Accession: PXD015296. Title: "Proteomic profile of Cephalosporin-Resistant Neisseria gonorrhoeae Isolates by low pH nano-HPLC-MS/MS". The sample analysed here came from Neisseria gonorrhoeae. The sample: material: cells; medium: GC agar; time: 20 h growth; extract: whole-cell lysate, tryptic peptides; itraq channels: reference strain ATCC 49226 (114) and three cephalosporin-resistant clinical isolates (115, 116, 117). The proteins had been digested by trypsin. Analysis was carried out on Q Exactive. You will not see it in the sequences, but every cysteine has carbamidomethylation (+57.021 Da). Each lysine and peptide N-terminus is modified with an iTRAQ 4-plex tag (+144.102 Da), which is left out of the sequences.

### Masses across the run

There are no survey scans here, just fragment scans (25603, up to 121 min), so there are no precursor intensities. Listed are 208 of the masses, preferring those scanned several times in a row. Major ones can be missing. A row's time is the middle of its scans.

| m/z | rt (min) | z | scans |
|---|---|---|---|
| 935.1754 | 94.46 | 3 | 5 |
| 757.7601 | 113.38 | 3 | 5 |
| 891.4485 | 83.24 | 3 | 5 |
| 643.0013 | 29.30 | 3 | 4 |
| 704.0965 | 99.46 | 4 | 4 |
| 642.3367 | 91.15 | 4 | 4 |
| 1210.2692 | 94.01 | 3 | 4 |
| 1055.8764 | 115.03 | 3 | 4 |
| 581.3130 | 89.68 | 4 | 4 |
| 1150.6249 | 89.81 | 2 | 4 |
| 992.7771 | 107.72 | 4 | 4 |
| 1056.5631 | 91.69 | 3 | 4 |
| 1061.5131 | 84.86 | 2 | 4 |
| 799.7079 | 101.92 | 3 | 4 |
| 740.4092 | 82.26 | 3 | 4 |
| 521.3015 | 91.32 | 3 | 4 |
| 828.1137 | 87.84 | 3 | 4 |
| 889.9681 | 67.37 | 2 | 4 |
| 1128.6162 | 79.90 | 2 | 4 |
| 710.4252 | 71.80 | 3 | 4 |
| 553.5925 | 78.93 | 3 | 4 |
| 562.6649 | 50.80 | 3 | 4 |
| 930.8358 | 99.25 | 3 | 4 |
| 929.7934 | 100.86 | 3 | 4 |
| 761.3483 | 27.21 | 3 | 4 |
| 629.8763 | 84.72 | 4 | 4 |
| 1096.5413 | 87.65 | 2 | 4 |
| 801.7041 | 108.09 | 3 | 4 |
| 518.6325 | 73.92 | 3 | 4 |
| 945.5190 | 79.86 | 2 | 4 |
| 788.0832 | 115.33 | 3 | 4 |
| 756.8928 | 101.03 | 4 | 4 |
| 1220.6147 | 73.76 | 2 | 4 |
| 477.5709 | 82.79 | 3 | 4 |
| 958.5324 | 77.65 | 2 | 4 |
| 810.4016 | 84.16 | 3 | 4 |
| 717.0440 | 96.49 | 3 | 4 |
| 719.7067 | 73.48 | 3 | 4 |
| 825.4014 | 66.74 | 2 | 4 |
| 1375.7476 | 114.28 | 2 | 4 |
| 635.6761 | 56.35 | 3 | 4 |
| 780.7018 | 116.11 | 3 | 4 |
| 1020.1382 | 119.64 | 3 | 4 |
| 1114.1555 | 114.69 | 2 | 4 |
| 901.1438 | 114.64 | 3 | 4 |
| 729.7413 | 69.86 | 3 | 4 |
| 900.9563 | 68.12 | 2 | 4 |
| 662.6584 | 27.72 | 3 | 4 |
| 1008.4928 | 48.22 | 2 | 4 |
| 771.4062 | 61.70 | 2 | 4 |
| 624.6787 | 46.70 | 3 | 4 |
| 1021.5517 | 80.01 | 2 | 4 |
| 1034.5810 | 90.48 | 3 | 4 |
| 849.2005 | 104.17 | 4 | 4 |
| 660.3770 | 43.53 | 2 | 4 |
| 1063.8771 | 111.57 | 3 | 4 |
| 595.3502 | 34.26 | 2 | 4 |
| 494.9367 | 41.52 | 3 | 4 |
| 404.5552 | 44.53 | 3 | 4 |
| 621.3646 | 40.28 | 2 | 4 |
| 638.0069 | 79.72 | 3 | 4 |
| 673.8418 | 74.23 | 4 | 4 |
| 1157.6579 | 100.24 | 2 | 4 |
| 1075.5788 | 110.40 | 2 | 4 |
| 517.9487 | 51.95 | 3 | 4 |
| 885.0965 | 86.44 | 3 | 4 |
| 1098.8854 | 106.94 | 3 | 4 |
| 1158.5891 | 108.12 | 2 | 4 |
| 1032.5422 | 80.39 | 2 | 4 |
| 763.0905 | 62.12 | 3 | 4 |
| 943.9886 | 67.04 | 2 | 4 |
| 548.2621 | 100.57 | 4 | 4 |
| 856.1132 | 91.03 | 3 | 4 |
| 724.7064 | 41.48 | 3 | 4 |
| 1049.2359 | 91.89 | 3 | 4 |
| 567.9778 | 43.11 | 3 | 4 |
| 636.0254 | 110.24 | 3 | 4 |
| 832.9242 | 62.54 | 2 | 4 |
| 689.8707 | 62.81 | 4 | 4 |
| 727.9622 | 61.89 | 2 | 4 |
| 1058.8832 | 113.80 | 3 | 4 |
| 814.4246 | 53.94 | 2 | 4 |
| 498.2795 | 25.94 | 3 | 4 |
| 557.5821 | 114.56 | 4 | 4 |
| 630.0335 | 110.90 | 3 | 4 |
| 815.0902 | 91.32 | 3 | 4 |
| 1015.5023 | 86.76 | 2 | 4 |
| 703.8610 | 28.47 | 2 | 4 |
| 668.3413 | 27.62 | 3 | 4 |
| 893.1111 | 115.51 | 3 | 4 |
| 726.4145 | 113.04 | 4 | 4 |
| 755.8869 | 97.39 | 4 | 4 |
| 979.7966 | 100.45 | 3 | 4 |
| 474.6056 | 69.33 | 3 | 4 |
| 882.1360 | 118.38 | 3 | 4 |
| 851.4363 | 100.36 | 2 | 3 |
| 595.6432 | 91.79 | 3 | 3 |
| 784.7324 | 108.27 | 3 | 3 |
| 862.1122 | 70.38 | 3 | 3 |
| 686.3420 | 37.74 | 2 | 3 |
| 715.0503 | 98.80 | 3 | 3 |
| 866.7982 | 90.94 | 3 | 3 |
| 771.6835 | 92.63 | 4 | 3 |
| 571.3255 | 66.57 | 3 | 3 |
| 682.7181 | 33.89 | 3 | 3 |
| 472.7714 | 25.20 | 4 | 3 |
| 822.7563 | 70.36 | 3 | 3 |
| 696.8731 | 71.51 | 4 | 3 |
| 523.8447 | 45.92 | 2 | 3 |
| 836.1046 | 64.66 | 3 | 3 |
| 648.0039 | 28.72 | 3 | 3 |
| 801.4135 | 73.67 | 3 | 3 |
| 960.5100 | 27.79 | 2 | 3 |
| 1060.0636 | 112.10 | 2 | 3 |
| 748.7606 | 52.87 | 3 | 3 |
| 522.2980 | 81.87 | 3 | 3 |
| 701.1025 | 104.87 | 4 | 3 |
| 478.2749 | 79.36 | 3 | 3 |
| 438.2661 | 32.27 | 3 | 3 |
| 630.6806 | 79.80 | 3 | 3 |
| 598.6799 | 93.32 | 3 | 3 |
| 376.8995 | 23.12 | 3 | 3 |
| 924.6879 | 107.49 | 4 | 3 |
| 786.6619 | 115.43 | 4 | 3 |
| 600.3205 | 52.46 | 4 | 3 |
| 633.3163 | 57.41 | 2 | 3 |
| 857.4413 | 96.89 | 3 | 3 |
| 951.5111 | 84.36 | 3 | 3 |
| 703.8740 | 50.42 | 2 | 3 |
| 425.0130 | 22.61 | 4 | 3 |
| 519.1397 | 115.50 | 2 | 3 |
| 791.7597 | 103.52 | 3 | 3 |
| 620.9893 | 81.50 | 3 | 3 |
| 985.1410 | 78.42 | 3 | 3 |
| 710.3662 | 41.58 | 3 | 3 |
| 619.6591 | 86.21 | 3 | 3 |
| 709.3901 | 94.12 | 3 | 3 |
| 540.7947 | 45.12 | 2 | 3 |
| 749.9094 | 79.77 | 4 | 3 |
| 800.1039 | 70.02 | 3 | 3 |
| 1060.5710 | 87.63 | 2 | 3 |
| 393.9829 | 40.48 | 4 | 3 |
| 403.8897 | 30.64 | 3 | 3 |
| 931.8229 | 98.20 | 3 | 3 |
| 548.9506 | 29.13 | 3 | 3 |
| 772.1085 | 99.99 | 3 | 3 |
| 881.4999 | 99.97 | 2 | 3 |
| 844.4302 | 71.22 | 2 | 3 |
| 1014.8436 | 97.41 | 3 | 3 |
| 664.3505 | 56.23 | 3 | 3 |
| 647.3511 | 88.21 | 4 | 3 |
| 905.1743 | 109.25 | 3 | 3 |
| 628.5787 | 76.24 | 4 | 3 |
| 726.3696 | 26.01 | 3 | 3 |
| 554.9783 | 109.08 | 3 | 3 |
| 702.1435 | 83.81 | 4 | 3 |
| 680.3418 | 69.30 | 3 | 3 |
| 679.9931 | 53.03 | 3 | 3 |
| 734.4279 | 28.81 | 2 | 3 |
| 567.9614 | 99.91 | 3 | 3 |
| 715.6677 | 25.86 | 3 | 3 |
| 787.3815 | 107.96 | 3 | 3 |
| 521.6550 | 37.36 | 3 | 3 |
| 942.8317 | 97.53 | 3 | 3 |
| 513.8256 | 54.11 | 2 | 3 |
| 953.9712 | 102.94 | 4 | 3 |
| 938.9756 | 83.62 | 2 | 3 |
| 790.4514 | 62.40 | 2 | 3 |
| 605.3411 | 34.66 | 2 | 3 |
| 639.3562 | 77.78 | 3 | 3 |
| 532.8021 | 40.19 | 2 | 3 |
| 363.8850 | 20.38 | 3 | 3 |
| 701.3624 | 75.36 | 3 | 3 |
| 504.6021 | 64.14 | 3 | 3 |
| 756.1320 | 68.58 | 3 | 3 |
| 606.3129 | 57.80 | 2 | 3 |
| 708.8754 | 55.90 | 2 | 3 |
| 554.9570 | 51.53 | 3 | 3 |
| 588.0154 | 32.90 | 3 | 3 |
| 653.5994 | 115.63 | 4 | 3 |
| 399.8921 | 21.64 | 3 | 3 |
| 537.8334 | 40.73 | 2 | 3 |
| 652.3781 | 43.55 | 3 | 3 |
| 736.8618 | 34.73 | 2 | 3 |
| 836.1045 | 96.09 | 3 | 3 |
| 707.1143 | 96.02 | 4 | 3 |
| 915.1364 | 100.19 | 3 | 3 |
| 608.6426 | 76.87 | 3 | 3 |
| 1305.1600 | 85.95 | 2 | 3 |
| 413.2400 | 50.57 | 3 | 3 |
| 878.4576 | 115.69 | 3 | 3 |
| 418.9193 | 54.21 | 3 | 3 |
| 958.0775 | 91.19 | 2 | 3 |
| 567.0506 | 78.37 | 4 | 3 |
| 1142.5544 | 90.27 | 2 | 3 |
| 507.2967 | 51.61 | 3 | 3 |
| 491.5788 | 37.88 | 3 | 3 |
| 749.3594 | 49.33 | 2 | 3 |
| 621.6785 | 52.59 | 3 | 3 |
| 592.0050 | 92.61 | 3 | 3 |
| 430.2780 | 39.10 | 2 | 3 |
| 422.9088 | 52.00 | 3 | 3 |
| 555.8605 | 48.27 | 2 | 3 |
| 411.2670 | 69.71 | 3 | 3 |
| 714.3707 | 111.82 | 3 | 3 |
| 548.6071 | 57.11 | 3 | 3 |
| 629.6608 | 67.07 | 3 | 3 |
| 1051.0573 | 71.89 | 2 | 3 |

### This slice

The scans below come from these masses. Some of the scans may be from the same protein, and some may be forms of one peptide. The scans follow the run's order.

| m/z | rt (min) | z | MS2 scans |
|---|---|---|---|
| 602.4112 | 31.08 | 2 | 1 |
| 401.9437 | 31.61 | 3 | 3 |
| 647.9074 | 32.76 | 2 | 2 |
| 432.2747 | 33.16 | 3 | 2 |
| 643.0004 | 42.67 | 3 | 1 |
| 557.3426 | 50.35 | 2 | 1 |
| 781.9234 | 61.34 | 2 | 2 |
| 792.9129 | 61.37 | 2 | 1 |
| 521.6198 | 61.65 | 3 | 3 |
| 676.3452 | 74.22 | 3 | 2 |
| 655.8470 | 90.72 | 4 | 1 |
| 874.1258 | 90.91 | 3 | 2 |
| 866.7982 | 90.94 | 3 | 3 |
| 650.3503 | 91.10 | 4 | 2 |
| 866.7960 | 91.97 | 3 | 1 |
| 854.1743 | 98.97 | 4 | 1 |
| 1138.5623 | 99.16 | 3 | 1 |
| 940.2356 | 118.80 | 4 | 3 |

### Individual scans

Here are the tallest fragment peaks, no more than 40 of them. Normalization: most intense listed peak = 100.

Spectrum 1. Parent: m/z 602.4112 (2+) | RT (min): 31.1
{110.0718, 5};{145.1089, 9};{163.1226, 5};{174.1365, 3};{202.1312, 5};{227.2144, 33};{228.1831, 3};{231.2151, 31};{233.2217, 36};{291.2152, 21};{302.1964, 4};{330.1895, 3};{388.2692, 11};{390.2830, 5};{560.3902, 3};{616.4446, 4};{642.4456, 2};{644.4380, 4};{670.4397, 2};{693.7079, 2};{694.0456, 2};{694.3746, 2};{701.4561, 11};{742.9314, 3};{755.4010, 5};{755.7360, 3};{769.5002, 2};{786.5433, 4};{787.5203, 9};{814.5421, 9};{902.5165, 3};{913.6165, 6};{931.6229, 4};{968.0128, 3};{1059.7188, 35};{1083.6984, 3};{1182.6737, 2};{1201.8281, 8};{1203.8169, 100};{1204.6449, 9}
Fragment assignments: 291.2152 (y1 +K); 390.2830 (y2 +V); 560.3902 (y4 +GL); 787.5203 (y7 +GGL); 644.4380 (b4); 701.4561 (b5 +G); 814.5421 (b6 +L); 913.6165 (b7 +V); 616.4446 (a4); 786.5433 (a6); 1203.8169 (precursor); 145.1089 (intact tag)
Peptide matches: {"KGGLGLVK": 0.99}
Source protein: Major facilitator family transporter (lplT, A0AB74EUF2)

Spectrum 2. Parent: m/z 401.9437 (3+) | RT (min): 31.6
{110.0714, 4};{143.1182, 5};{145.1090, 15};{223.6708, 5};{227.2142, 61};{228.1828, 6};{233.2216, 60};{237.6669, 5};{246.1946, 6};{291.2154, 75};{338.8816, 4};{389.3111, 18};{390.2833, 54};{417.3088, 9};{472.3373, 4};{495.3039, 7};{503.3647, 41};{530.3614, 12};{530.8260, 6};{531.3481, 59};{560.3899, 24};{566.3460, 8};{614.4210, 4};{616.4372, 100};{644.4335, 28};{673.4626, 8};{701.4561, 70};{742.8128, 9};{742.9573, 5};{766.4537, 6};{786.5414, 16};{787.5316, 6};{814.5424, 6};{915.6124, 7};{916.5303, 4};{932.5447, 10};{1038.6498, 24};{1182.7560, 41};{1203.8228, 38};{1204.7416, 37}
The same neutral mass as scan 1, in a different charge state. Recurring here: that scan's b4, b5, b6, y1, y2 and y4.
Fragment assignments: 291.2154 (y1 +K); 390.2833 (y2 +V); 503.3647 (y3 +L); 560.3899 (y4 +G); 673.4626 (y5 +L); 417.3088 (b1 +K); 237.6669 (b2(2+) +G); 531.3481 (b3 +G); 644.4335 (b4 +L); 701.4561 (b5 +G); 814.5424 (b6 +L); 389.3111 (a1); 616.4372 (a4); 786.5414 (a6); 1203.8228 (precursor); 145.1090 (intact tag)
Peptide matches: {"KGGLGLVK": 0.99}
Source protein: Major facilitator family transporter (lplT, A0AB74EUF2)

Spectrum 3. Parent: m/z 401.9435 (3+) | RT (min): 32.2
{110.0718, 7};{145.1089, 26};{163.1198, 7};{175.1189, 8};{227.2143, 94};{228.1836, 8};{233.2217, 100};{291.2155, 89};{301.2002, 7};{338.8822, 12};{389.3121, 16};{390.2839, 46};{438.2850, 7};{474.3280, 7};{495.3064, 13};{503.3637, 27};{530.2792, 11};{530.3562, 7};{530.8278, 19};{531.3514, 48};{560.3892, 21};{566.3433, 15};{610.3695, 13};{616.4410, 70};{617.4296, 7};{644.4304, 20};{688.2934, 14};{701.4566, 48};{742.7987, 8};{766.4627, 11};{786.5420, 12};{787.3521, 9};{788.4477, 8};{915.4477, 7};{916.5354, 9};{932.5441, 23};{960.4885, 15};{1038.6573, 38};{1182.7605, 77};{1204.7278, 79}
Same precursor as scan 2. Recurring here: scan 2's b3, b4, b5, y1, y2, y3 and y4.
Fragment assignments: 291.2155 (y1 +K); 390.2839 (y2 +V); 503.3637 (y3 +L); 560.3892 (y4 +G); 474.3280 (b2 +KG); 531.3514 (b3 +G); 644.4304 (b4 +L); 701.4566 (b5 +G); 389.3121 (a1); 616.4410 (a4); 145.1089 (intact tag)
Peptide matches: {"KGGLGLVK": 0.99}
Source protein: Major facilitator family transporter (lplT, A0AB74EUF2)

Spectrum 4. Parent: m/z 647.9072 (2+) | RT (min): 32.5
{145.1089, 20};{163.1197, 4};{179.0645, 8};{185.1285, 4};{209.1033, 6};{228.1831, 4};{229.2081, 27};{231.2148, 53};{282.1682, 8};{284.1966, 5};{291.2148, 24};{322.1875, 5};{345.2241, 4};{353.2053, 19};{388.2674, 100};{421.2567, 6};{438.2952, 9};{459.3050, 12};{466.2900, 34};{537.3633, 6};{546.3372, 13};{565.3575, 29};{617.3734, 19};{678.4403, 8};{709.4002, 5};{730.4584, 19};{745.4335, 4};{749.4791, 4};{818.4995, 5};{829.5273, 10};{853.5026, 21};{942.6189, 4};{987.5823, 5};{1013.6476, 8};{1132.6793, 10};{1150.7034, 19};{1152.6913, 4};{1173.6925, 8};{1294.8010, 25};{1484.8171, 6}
Fragment assignments: 291.2148 (y1 +K); 388.2674 (y2 +P); 459.3050 (y3 +A); 546.3372 (y4 +S); 617.3734 (y5 +A); 730.4584 (y6 +I); 829.5273 (y7 +V); 942.6189 (y8 +L); 1013.6476 (y9 +A); 282.1682 (b1 +H); 353.2053 (b2 +A); 466.2900 (b3 +L); 565.3575 (b4 +V); 678.4403 (b5 +I); 749.4791 (b6 +A); 818.4995 (b7-H2O); 438.2952 (a3); 537.3633 (a4); 1294.8010 (precursor); 185.1285 (AL internal); 284.1966 (ALV internal); 145.1089 (intact tag)
Peptide matches: {"HALVIASAPK": 0.99}
Source protein: Homoserine O-succinyltransferase (metXS, Q5F858)

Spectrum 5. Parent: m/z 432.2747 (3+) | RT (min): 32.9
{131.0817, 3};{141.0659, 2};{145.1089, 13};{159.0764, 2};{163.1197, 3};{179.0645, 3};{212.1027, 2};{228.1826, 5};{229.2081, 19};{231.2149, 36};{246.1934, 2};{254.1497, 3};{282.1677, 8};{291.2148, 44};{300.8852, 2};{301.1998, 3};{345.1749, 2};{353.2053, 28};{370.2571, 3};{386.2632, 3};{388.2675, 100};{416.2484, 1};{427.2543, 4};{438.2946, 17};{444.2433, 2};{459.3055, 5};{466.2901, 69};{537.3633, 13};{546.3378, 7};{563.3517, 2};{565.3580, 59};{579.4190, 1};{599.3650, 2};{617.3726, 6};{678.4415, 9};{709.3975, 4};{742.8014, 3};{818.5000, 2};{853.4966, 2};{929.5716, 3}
The same neutral mass as scan 4, in a different charge state and at about the same time. Recurring here: that scan's b3, b4, b5, y1, y2, y3, y4 and y5.
Fragment assignments: 291.2148 (y1 +K); 388.2675 (y2 +P); 459.3055 (y3 +A); 546.3378 (y4 +S); 617.3726 (y5 +A); 282.1677 (b1 +H); 353.2053 (b2 +A); 466.2901 (b3 +L); 565.3580 (b4 +V); 678.4415 (b5 +I); 370.2571 (y2-H2O); 599.3650 (y5-H2O); 818.5000 (b7-H2O); 438.2946 (a3); 537.3633 (a4); 131.0817 (AS-CO internal); 141.0659 (AS-H2O internal); 159.0764 (AS internal); 145.1089 (intact tag)
Peptide matches: {"HALVIASAPK": 0.99}
Source protein: Homoserine O-succinyltransferase (metXS, Q5F858)

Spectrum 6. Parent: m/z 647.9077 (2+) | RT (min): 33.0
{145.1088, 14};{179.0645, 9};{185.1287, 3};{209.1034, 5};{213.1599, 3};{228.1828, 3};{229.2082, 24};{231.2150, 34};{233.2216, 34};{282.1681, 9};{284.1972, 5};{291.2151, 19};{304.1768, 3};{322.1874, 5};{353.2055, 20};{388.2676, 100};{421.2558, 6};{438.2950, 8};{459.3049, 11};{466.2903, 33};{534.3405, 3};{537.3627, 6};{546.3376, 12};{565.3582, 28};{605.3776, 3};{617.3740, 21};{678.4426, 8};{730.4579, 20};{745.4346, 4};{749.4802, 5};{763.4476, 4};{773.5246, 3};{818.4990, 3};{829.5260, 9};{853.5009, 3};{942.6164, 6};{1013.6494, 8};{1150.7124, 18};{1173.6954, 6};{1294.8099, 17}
The same precursor as scan 4. The peaks in common include scan 4's y2, y3, y4, y5, y6, y7, y8 and y9.
Fragment assignments: 291.2151 (y1 +K); 388.2676 (y2 +P); 459.3049 (y3 +A); 546.3376 (y4 +S); 617.3740 (y5 +A); 730.4579 (y6 +I); 829.5260 (y7 +V); 942.6164 (y8 +L); 1013.6494 (y9 +A); 282.1681 (b1 +H); 353.2055 (b2 +A); 466.2903 (b3 +L); 565.3582 (b4 +V); 678.4426 (b5 +I); 749.4802 (b6 +A); 818.4990 (b7-H2O); 438.2950 (a3); 537.3627 (a4); 1294.8099 (precursor); 185.1287 (AL internal); 213.1599 (LV internal); 284.1972 (ALV internal); 145.1088 (intact tag)
Peptide matches: {"HALVIASAPK": 0.99}
Source protein: Homoserine O-succinyltransferase (metXS, Q5F858)

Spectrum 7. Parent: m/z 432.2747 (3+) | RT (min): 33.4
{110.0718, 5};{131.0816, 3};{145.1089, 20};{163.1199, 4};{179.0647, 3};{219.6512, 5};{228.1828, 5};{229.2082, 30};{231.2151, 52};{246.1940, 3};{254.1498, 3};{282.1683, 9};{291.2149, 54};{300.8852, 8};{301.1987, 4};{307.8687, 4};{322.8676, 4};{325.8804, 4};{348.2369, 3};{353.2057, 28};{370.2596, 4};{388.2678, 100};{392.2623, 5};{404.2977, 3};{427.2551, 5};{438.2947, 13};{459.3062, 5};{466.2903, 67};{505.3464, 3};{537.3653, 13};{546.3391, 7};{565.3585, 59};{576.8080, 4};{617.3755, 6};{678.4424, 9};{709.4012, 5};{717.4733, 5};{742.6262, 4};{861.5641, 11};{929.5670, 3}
Same precursor as scan 5. The peaks in common include that scan's b3, b4, b5, y1, y2, y3, y4 and y5.
Fragment assignments: 291.2149 (y1 +K); 388.2678 (y2 +P); 459.3062 (y3 +A); 546.3391 (y4 +S); 617.3755 (y5 +A); 282.1683 (b1 +H); 353.2057 (b2 +A); 466.2903 (b3 +L); 565.3585 (b4 +V); 678.4424 (b5 +I); 370.2596 (y2-H2O); 438.2947 (a3); 537.3653 (a4); 110.0718 (immonium H); 145.1089 (intact tag)
Peptide matches: {"HALVIASAPK": 0.99}
Source protein: Homoserine O-succinyltransferase (metXS, Q5F858)

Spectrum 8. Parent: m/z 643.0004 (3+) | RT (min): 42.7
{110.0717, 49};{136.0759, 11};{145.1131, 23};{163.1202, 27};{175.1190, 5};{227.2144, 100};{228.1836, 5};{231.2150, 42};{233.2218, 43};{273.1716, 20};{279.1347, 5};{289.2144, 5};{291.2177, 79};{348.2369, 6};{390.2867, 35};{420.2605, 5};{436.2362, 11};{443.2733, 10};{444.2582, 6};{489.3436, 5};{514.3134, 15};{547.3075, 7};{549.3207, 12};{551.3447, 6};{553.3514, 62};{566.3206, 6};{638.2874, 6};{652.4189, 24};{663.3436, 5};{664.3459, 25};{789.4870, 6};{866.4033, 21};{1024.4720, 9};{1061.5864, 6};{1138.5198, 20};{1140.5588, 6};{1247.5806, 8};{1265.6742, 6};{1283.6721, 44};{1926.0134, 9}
Fragment assignments: 291.2177 (y1 +K); 390.2867 (y2 +V); 553.3514 (y3 +Y); 652.4189 (y4 +V); 789.4870 (y5 +H); 1061.5864 (y8 +TGN); 273.1716 (b1 +Q); 436.2362 (b2 +Y); 549.3207 (b3 +L); 664.3459 (b4 +D); 866.4033 (b6 +SD); 1024.4720 (b8 +TG); 1138.5198 (b9 +N); 638.2874 (b10(2+) +H); 110.0717 (immonium H); 136.0759 (immonium Y)
Peptide matches: {"QYLDSDTGNHVYVK": 0.99}
Source protein: MafB4 (ESCNG_500001, A0AB74ESJ7)

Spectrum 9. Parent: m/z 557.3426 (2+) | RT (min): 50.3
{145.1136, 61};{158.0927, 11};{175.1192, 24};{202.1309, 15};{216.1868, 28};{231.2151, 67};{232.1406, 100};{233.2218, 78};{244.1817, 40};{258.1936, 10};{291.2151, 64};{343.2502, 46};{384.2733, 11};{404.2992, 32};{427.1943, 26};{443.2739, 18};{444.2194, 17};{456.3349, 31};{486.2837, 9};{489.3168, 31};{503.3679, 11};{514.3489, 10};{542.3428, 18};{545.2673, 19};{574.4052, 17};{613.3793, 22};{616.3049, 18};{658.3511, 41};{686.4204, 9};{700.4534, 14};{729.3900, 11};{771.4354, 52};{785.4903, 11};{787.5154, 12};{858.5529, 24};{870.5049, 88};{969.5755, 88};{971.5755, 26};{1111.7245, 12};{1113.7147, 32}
Fragment assignments: 175.1192 (y1 +R); 232.1406 (y2 +G); 444.2194 (y4 +PD); 545.2673 (y5 +T); 658.3511 (y6 +L); 771.4354 (y7 +I); 870.5049 (y8 +V); 244.1817 (b1 +V); 343.2502 (b2 +V); 456.3349 (b3 +I); 158.0927 (y1-NH3); 427.1943 (y4-NH3); 216.1868 (a1)
Peptide matches: {"VVILTPDGR": 0.99}
Source protein: MafB4 (ESCNG_500001, A0AB74ESJ7)

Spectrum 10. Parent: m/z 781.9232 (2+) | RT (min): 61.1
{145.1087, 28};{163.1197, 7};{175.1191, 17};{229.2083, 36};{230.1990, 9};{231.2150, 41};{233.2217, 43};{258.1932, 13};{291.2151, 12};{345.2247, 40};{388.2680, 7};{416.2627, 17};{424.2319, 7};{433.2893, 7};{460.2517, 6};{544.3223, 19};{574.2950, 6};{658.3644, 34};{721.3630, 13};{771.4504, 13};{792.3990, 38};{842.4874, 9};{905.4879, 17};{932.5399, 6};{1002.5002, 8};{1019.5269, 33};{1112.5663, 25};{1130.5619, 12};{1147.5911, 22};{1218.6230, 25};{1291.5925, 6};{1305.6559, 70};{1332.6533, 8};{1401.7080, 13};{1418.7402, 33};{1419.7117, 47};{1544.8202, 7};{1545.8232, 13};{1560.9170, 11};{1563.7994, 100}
Fragment assignments: 175.1191 (y1 +R); 460.2517 (y4 +DVA); 574.2950 (y5 +N); 721.3630 (y6 +F); 792.3990 (y7 +A); 905.4879 (y8 +I); 1019.5269 (y9 +N); 1147.5911 (y10 +Q); 1305.6559 (y12 +SA); 258.1932 (b1 +L); 345.2247 (b2 +S); 416.2627 (b3 +A); 544.3223 (b4 +Q); 658.3644 (b5 +N); 771.4504 (b6 +I); 842.4874 (b7 +A); 1218.6230 (b10 +FND); 1002.5002 (y9-NH3); 1130.5619 (y10-NH3); 230.1990 (a1); 388.2680 (a3); 145.1087 (intact tag)
Peptide matches: {"LSAQNIAFNDVAR": 0.99}
Source protein: Homoserine O-succinyltransferase (metXS, Q5F858)

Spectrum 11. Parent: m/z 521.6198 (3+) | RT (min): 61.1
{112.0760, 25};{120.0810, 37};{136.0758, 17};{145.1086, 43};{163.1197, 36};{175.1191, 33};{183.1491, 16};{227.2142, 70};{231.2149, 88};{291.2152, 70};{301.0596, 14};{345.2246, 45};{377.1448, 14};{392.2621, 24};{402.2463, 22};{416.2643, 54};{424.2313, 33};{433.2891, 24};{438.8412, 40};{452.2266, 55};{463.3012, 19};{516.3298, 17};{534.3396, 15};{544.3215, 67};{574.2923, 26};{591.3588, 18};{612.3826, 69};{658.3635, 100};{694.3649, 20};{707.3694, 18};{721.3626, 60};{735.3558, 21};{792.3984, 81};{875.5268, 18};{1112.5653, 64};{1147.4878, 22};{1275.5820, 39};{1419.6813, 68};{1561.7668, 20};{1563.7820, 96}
The same neutral mass as scan 10, in a different charge state and at about the same time. Recurring here: scan 10's b2, b3, b4, b5, y1, y5, y6 and y7.
Fragment assignments: 175.1191 (y1 +R); 574.2923 (y5); 721.3626 (y6 +F); 792.3984 (y7 +A); 345.2246 (b2 +LS); 416.2643 (b3 +A); 544.3215 (b4 +Q); 658.3635 (b5 +N); 516.3298 (a4); 377.1448 (FND internal); 120.0810 (immonium F); 145.1086 (intact tag)
Peptide matches: {"LSAQNIAFNDVAR": 0.99}
Source protein: Homoserine O-succinyltransferase (metXS, Q5F858)

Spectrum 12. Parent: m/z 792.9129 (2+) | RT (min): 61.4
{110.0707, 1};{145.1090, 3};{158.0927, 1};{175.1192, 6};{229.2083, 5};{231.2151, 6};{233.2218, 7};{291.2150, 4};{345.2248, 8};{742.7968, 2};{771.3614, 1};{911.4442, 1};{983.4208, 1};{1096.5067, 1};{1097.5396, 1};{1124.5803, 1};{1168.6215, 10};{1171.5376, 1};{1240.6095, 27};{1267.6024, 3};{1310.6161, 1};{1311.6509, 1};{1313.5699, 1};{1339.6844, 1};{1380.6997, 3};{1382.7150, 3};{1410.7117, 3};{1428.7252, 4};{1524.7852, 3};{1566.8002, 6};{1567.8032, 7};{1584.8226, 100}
Fragment assignments: 175.1192 (y1 +R); 345.2248 (b2 +LS); 1240.6095 (b10); 1339.6844 (b11 +V); 1410.7117 (b12 +A); 158.0927 (y1-NH3); 1310.6161 (y12-NH3); 1382.7150 (a12); 1584.8226 (precursor); 145.1090 (intact tag)
Peptide matches: {"LSAQNIAFNDVAR, carrying a sodium ion in place of a proton (+21.982 Da) at an undetermined site": 0.40}
Source protein: Homoserine O-succinyltransferase (metXS, Q5F858), if the peptide is right

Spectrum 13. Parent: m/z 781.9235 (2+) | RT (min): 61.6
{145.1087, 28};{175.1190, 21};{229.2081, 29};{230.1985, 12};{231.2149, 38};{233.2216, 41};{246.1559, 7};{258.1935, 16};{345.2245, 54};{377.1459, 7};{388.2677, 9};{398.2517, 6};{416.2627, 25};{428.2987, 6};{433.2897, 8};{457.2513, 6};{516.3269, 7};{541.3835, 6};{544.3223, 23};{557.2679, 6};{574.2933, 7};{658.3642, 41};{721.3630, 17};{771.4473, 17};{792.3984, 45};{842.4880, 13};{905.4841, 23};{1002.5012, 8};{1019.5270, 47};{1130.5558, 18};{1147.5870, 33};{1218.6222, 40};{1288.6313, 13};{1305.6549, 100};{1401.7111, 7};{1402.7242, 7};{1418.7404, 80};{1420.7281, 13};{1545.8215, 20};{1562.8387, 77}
The same precursor as scan 10. Recurring here: that scan's y1, y5, y6, y7, y8, y9, y10 and y12.
Fragment assignments: 175.1190 (y1 +R); 246.1559 (y2 +A); 574.2933 (y5 +NDV); 721.3630 (y6 +F); 792.3984 (y7 +A); 905.4841 (y8 +I); 1019.5270 (y9 +N); 1147.5870 (y10 +Q); 1305.6549 (y12 +SA); 258.1935 (b1 +L); 345.2245 (b2 +S); 416.2627 (b3 +A); 544.3223 (b4 +Q); 658.3642 (b5 +N); 771.4473 (b6 +I); 842.4880 (b7 +A); 1218.6222 (b10 +FND); 557.2679 (y5-NH3); 1002.5012 (y9-NH3); 1130.5558 (y10-NH3); 1288.6313 (y12-NH3); 398.2517 (b3-H2O); 230.1985 (a1); 388.2677 (a3); 516.3269 (a4); 1562.8387 (precursor); 377.1459 (FND internal); 145.1087 (intact tag)
Peptide matches: {"LSAQNIAFNDVAR": 0.99}
Source protein: Homoserine O-succinyltransferase (metXS, Q5F858)

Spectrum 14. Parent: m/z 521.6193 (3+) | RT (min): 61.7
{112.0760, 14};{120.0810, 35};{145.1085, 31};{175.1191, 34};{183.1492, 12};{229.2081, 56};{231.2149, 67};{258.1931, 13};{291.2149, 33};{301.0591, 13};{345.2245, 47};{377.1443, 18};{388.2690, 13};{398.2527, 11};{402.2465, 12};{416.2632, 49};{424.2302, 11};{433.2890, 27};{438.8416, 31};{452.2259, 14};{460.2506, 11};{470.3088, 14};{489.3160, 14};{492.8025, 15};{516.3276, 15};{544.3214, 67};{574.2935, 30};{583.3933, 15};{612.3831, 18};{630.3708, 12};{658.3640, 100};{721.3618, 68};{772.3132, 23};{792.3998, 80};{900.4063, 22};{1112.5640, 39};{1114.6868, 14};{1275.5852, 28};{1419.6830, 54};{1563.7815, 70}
The same precursor as scan 11. Shared peaks include scan 11's b2, b3, b4, b5, y1, y5, y6 and y7.
Fragment assignments: 175.1191 (y1 +R); 460.2506 (y4 +DVA); 574.2935 (y5 +N); 721.3618 (y6 +F); 792.3998 (y7 +A); 258.1931 (b1 +L); 345.2245 (b2 +S); 416.2632 (b3 +A); 544.3214 (b4 +Q); 658.3640 (b5 +N); 398.2527 (b3-H2O); 388.2690 (a3); 516.3276 (a4); 630.3708 (a5); 377.1443 (FND internal); 120.0810 (immonium F); 145.1085 (intact tag)
Peptide matches: {"LSAQNIAFNDVAR": 0.99}
Source protein: Homoserine O-succinyltransferase (metXS, Q5F858)

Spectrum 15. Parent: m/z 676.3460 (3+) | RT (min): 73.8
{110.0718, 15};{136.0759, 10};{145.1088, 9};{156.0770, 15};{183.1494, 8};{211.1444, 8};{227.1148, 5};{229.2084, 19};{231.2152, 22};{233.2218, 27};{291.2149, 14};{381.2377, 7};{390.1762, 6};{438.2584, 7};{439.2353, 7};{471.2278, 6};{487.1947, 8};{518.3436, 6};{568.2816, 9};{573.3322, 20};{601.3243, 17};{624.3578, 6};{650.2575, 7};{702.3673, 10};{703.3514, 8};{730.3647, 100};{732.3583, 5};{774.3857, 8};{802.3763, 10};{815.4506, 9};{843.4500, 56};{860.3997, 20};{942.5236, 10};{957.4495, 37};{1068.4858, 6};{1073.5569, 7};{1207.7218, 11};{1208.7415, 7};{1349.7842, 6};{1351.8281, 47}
Fragment assignments: 156.0770 (y1 +H); 227.1148 (y2 +A); 390.1762 (y3 +Y); 650.2575 (y5 +ME); 860.3997 (y7 +PL); 957.4495 (y8 +P); 381.2377 (b2 +VH); 438.2584 (b3 +G); 601.3243 (b4 +Y); 730.3647 (b5 +E); 843.4500 (b6 +L); 942.5236 (b7 +V); 1068.4858 (y9-NH3); 573.3322 (a4); 702.3673 (a5); 815.4506 (a6); 183.1494 (PL-CO internal); 211.1444 (PL internal); 439.2353 (PPLM internal); 471.2278 (PLME internal); 487.1947 (HGYE internal); 568.2816 (PPLME internal); 110.0718 (immonium H); 136.0759 (immonium Y); 145.1088 (intact tag)
Peptide matches: {"VHGYELVQPPLMEYAH": 0.99}
Source protein: ATP phosphoribosyltransferase regulatory subunit (hisZ, Q5F9J6)

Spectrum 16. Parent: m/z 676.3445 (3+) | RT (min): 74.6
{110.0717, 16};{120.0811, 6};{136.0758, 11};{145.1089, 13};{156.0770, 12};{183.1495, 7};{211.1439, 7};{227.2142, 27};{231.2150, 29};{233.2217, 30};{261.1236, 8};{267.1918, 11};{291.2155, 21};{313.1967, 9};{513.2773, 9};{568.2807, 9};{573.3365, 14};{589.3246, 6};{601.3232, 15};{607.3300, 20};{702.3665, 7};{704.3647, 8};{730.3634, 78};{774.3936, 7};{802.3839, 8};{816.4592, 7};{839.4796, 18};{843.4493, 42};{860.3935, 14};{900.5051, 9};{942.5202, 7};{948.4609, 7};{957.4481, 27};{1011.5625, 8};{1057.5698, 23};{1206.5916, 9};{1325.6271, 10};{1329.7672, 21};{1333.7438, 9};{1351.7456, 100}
The same precursor as scan 15. The peaks in common include that scan's b4, b5, b6, b7, y1, y7 and y8.
Fragment assignments: 156.0770 (y1 +H); 860.3935 (y7); 957.4481 (y8 +P); 601.3232 (b4); 730.3634 (b5 +E); 843.4493 (b6 +L); 942.5202 (b7 +V); 702.3665 (a5); 568.2807 (PPLME internal); 110.0717 (immonium H); 136.0758 (immonium Y); 145.1089 (intact tag)
Peptide matches: {"VHGYELVQPPLMEYAH": 0.90}
Source protein: ATP phosphoribosyltransferase regulatory subunit (hisZ, Q5F9J6)

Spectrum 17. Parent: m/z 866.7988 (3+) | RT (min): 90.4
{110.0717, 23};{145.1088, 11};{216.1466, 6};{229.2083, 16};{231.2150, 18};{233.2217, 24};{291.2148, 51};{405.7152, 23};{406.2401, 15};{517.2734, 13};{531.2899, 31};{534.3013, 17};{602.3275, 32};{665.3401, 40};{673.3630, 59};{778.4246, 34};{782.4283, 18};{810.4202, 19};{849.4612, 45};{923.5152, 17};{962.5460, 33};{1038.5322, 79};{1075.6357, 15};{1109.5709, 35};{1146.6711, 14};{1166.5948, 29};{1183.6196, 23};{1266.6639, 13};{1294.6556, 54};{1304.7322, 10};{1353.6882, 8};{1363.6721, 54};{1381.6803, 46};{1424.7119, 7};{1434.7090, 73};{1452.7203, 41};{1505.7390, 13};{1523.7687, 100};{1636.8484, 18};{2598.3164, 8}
Fragment assignments: 291.2148 (y1 +K); 406.2401 (y2 +D); 534.3013 (y3 +Q); 665.3401 (y4 +M); 778.4246 (y5 +L); 849.4612 (y6 +A); 962.5460 (y7 +L); 1075.6357 (y8 +L); 1146.6711 (y9 +A); 1304.7322 (y11 +SA); 216.1466 (b1 +A); 531.2899 (b4 +LSD); 602.3275 (b5 +A); 673.3630 (b6 +A); 810.4202 (b7 +H); 405.7152 (b7(2+)); 923.5152 (b8 +L); 1038.5322 (b9 +D); 1109.5709 (b10 +A); 1166.5948 (b11 +G); 1294.6556 (b12 +Q); 1381.6803 (b13 +S); 1452.7203 (b14 +A); 1523.7687 (b15 +A); 1636.8484 (b16 +L); 517.2734 (y3-NH3); 1183.6196 (y22-NH3(2+)); 1363.6721 (b13-H2O); 1434.7090 (b14-H2O); 1505.7390 (b15-H2O); 782.4283 (a7); 1266.6639 (a12); 1353.6882 (a13); 110.0717 (immonium H); 145.1088 (intact tag)
Peptide matches: {"ALSDAAHLDAGQSAALLALMQDK": 0.99}
Source protein: ATP phosphoribosyltransferase regulatory subunit (hisZ, Q5F9J6)

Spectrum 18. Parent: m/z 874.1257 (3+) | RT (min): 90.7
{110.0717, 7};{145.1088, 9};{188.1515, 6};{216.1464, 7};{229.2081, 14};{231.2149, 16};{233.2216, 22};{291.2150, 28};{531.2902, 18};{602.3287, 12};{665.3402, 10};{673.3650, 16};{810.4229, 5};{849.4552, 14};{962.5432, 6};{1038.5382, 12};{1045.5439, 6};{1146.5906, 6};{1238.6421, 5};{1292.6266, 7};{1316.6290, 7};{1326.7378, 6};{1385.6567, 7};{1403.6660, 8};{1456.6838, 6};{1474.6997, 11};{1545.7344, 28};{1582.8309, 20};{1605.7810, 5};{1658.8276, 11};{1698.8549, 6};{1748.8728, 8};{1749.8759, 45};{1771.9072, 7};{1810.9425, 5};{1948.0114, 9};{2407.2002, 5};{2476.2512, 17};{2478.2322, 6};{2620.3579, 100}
Fragment assignments: nothing assigned
Peptide matches: unassigned

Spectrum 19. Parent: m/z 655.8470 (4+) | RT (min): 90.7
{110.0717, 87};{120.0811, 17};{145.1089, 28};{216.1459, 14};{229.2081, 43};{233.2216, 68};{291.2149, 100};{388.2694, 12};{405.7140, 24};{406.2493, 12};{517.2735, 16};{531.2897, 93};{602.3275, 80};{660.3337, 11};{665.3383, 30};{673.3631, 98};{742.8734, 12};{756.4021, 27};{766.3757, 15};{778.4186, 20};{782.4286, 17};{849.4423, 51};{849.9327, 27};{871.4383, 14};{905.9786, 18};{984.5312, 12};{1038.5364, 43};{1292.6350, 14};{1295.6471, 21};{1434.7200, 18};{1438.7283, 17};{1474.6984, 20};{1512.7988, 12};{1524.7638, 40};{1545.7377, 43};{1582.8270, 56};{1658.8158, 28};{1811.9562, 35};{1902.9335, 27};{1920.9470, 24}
Fragment assignments: nothing assigned
Peptide matches: unknown

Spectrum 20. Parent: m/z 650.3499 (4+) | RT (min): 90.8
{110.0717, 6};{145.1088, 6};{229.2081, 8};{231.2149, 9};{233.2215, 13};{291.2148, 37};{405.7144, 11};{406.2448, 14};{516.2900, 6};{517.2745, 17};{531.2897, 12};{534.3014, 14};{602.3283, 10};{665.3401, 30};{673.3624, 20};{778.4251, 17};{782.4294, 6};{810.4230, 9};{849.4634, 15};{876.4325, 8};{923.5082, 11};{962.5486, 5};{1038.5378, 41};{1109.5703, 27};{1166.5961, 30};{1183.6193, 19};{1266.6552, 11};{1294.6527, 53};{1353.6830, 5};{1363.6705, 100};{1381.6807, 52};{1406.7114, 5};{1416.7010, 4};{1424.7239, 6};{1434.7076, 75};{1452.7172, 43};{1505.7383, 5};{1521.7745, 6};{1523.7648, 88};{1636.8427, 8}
The same neutral mass as scan 17, at another charge and at about the same time. Shared peaks include that scan's b16, y1, y2, y3, y4, y5, y6 and y7.
Fragment assignments: 291.2148 (y1 +K); 406.2448 (y2 +D); 534.3014 (y3 +Q); 665.3401 (y4 +M); 778.4251 (y5 +L); 849.4634 (y6 +A); 962.5486 (y7 +L); 531.2897 (b4); 602.3283 (b5 +A); 673.3624 (b6 +A); 810.4230 (b7 +H); 405.7144 (b7(2+)); 923.5082 (b8 +L); 1038.5378 (b9 +D); 1109.5703 (b10 +A); 1166.5961 (b11 +G); 1294.6527 (b12 +Q); 1381.6807 (b13 +S); 1452.7172 (b14 +A); 1523.7648 (b15 +A); 1636.8427 (b16 +L); 516.2900 (y3-H2O); 517.2745 (y3-NH3); 1183.6193 (y22-NH3(2+)); 1363.6705 (b13-H2O); 1434.7076 (b14-H2O); 1505.7383 (b15-H2O); 782.4294 (a7); 1266.6552 (a12); 1353.6830 (a13); 1424.7239 (a14); 110.0717 (immonium H); 145.1088 (intact tag)
Peptide matches: {"ALSDAAHLDAGQSAALLALMQDK": 0.99}
Source protein: ATP phosphoribosyltransferase regulatory subunit (hisZ, Q5F9J6)

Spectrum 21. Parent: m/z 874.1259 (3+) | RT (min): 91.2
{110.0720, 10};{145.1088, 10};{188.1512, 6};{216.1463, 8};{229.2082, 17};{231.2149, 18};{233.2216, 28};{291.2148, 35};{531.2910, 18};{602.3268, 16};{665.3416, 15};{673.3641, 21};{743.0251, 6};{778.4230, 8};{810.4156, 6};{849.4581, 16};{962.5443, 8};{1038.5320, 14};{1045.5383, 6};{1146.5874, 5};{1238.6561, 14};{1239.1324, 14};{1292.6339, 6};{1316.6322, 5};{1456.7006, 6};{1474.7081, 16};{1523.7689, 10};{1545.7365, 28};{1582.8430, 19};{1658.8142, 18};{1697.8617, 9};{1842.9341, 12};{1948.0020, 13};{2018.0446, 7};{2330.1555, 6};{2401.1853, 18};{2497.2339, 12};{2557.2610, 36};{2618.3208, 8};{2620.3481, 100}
Fragment assignments: nothing assigned
Peptide matches: no confident match

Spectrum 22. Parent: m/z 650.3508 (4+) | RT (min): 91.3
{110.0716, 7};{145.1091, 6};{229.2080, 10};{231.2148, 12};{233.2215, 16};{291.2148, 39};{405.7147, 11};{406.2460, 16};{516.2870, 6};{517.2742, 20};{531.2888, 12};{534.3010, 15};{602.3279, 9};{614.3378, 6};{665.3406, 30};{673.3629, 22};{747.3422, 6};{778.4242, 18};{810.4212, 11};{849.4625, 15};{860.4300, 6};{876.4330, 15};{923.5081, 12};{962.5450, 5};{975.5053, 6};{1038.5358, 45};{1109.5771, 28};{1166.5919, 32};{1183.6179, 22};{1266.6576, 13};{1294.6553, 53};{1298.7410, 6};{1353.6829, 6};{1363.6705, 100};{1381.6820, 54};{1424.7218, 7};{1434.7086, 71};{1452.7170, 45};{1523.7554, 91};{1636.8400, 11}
Same neutral mass as scan 17, at another charge. The peaks in common include scan 17's b16, y1, y2, y3, y4, y5, y6 and y7.
Fragment assignments: 291.2148 (y1 +K); 406.2460 (y2 +D); 534.3010 (y3 +Q); 665.3406 (y4 +M); 778.4242 (y5 +L); 849.4625 (y6 +A); 962.5450 (y7 +L); 531.2888 (b4); 602.3279 (b5 +A); 673.3629 (b6 +A); 810.4212 (b7 +H); 405.7147 (b7(2+)); 923.5081 (b8 +L); 1038.5358 (b9 +D); 1109.5771 (b10 +A); 1166.5919 (b11 +G); 1294.6553 (b12 +Q); 1381.6820 (b13 +S); 1452.7170 (b14 +A); 1523.7554 (b15 +A); 1636.8400 (b16 +L); 516.2870 (y3-H2O); 517.2742 (y3-NH3); 1183.6179 (y22-NH3(2+)); 1363.6705 (b13-H2O); 1434.7086 (b14-H2O); 1266.6576 (a12); 1353.6829 (a13); 1424.7218 (a14); 110.0716 (immonium H); 145.1091 (intact tag)
Peptide matches: {"ALSDAAHLDAGQSAALLALMQDK": 0.99}
Source protein: ATP phosphoribosyltransferase regulatory subunit (hisZ, Q5F9J6)

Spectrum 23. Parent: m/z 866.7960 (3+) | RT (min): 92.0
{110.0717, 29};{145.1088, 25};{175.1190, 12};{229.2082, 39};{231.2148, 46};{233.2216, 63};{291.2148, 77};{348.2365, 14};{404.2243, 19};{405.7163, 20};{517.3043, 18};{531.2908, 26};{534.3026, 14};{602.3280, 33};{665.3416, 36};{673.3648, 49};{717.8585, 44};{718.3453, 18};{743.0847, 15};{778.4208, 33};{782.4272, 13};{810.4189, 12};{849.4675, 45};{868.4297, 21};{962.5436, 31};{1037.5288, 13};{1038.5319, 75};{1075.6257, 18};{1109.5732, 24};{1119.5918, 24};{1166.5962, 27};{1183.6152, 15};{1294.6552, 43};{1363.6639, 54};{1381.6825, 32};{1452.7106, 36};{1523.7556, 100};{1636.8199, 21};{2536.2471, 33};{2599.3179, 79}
Same neutral mass as scan 20, at another charge. Recurring here: scan 20's b15, b16, y1, y3, y4, y5, y6 and y7.
Fragment assignments: 291.2148 (y1 +K); 534.3026 (y3 +QD); 665.3416 (y4 +M); 778.4208 (y5 +L); 849.4675 (y6 +A); 962.5436 (y7 +L); 1075.6257 (y8 +L); 531.2908 (b4); 602.3280 (b5 +A); 673.3648 (b6 +A); 810.4189 (b7 +H); 405.7163 (b7(2+)); 1038.5319 (b9 +LD); 1109.5732 (b10 +A); 1166.5962 (b11 +G); 1294.6552 (b12 +Q); 1381.6825 (b13 +S); 1452.7106 (b14 +A); 1523.7556 (b15 +A); 1636.8199 (b16 +L); 1183.6152 (y22-NH3(2+)); 1363.6639 (b13-H2O); 717.8585 (b14-H2O(2+)); 718.3453 (b14-NH3(2+)); 782.4272 (a7); 110.0717 (immonium H); 145.1088 (intact tag)
Peptide matches: {"ALSDAAHLDAGQSAALLALMQDK": 0.99}
Source protein: ATP phosphoribosyltransferase regulatory subunit (hisZ, Q5F9J6)

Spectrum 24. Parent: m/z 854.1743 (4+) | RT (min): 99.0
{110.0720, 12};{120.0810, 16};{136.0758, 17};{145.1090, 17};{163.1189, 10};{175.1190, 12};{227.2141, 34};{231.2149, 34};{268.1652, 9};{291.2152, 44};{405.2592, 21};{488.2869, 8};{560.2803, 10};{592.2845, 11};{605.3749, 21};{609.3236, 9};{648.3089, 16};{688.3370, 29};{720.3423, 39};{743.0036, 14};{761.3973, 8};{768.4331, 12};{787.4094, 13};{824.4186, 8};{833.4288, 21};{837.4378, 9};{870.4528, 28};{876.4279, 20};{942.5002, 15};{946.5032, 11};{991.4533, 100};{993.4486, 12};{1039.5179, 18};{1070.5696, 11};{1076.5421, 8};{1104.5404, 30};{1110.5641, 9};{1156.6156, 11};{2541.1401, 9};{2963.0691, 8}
Fragment assignments: 291.2152 (y1 +K); 405.2592 (y2 +N); 605.3749 (y4 +SI); 768.4331 (y5 +Y); 942.5002 (y7 +SS); 1070.5696 (y9 +GA); 488.2869 (b3 +LTE); 648.3089 (b4 +C); 761.3973 (b5 +L); 876.4279 (b6 +D); 991.4533 (b7 +D); 1104.5404 (b8 +I); 1076.5421 (a8); 268.1652 (PGL internal); 136.0758 (immonium Y); 145.1090 (intact tag)
Peptide matches: {"LTECLDDILNECPGLLQNTGASSYSINK": 0.90}
Source protein: DprA (ESCNG_160005, A0AB74EPA0)

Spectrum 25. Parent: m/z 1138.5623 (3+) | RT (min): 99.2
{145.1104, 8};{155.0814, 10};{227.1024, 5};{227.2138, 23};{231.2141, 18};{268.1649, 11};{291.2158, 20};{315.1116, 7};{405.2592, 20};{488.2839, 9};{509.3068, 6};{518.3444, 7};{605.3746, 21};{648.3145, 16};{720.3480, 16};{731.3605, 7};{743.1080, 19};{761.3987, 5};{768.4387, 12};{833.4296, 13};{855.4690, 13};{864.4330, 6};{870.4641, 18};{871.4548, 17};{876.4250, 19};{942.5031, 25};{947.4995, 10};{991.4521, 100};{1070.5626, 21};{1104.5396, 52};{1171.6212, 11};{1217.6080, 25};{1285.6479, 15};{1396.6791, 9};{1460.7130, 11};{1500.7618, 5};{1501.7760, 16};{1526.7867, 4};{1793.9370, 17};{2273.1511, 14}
The same neutral mass as scan 24, at another charge and at about the same time. The peaks in common include that scan's b7, b8, y1, y2, y4, y5, y7 and y9.
Fragment assignments: 291.2158 (y1 +K); 405.2592 (y2 +N); 518.3444 (y3 +I); 605.3746 (y4 +S); 768.4387 (y5 +Y); 855.4690 (y6 +S); 942.5031 (y7 +S); 1070.5626 (y9 +GA); 1171.6212 (y10 +T); 1285.6479 (y11 +N); 1526.7867 (y13 +LQ); 1793.9370 (y16 +PGL); 488.2839 (b3 +LTE); 648.3145 (b4 +C); 761.3987 (b5 +L); 876.4250 (b6 +D); 991.4521 (b7 +D); 1104.5396 (b8 +I); 1217.6080 (b9 +L); 1460.7130 (b11 +NE); 1396.6791 (y12-NH3); 155.0814 (PG internal); 268.1649 (PGL internal); 315.1116 (CPG internal); 509.3068 (PGLLQ internal); 145.1104 (intact tag)
Peptide matches: {"LTECLDDILNECPGLLQNTGASSYSINK": 0.99}
Source protein: DprA (ESCNG_160005, A0AB74EPA0)

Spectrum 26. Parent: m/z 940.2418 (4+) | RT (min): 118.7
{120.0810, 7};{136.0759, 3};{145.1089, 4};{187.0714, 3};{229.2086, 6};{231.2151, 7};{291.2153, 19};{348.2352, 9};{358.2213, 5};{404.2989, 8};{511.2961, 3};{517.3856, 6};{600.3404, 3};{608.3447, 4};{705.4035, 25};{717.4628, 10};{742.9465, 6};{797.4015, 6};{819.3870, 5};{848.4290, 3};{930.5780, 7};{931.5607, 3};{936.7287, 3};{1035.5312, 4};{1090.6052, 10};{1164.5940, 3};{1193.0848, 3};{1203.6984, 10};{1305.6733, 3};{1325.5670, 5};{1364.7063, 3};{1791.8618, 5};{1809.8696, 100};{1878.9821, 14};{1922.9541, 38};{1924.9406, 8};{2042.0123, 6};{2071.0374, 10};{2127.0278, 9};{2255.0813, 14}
Fragment assignments: nothing assigned
Peptide matches: no reliable match
Several fragments fit a peptide of similar m/z: GGVIETTFREETETDLFGEQAVLCGGVAELIK, charge 4, m/z 939.99; its peaks: 291.2153 (y1); 358.2213 (b3); 404.2989 (y2); 517.3856 (y3); 717.4628 (y5); 930.5780 (y8); 1090.6052 (y9); 1809.8696 (b15); 1922.9541 (b16); 2127.0278 (b18)

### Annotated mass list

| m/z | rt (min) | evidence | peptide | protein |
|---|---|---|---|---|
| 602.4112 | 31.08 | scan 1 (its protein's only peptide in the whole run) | KGGLGLVK | lplT (rests on one peptide) |
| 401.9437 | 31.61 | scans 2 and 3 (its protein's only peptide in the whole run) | KGGLGLVK | lplT (rests on one peptide) |
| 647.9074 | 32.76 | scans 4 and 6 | HALVIASAPK | metXS |
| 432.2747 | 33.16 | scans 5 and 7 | HALVIASAPK | metXS |
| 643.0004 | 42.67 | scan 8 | QYLDSDTGNHVYVK | MafB4 (A0AB74ESJ7) |
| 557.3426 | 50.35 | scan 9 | VVILTPDGR | MafB4 (A0AB74ESJ7) |
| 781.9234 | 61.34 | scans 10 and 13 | LSAQNIAFNDVAR | metXS |
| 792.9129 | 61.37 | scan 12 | LSAQNIAFNDVAR plus a sodium ion in place of a proton (+21.982 Da), site not determined (only a guess) | metXS, if the peptide is right |
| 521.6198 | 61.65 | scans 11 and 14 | LSAQNIAFNDVAR | metXS |
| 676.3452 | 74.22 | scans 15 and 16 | VHGYELVQPPLMEYAH | hisZ |
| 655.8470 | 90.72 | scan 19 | no label | - |
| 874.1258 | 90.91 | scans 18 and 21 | no label | - |
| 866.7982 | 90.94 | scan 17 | ALSDAAHLDAGQSAALLALMQDK | hisZ |
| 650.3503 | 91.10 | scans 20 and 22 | ALSDAAHLDAGQSAALLALMQDK | hisZ |
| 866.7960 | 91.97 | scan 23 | ALSDAAHLDAGQSAALLALMQDK | hisZ |
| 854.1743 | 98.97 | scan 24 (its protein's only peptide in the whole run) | LTECLDDILNECPGLLQNTGASSYSINK | DprA (A0AB74EPA0) (rests on one peptide) |
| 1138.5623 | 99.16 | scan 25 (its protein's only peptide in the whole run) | LTECLDDILNECPGLLQNTGASSYSINK | DprA (A0AB74EPA0) (rests on one peptide) |
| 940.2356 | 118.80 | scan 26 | no label | - |

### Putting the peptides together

- Scans 4, 5, 6, 7, 10, 11, 13 and 14: 2 peptides of Homoserine O-succinyltransferase (metXS, Q5F858). These scans cover residues 173-195 of its 379 residues. Scan 12 may belong here too.
- Scans 8 and 9: 2 peptides of MafB4 (ESCNG_500001, A0AB74ESJ7). These scans cover residues 398-411 and 415-423 of its 447 residues.
- Scans 15, 16, 17, 20, 22 and 23: 2 peptides of ATP phosphoribosyltransferase regulatory subunit (hisZ, Q5F9J6). These scans cover residues 34-49 and 169-191 of its 383 residues.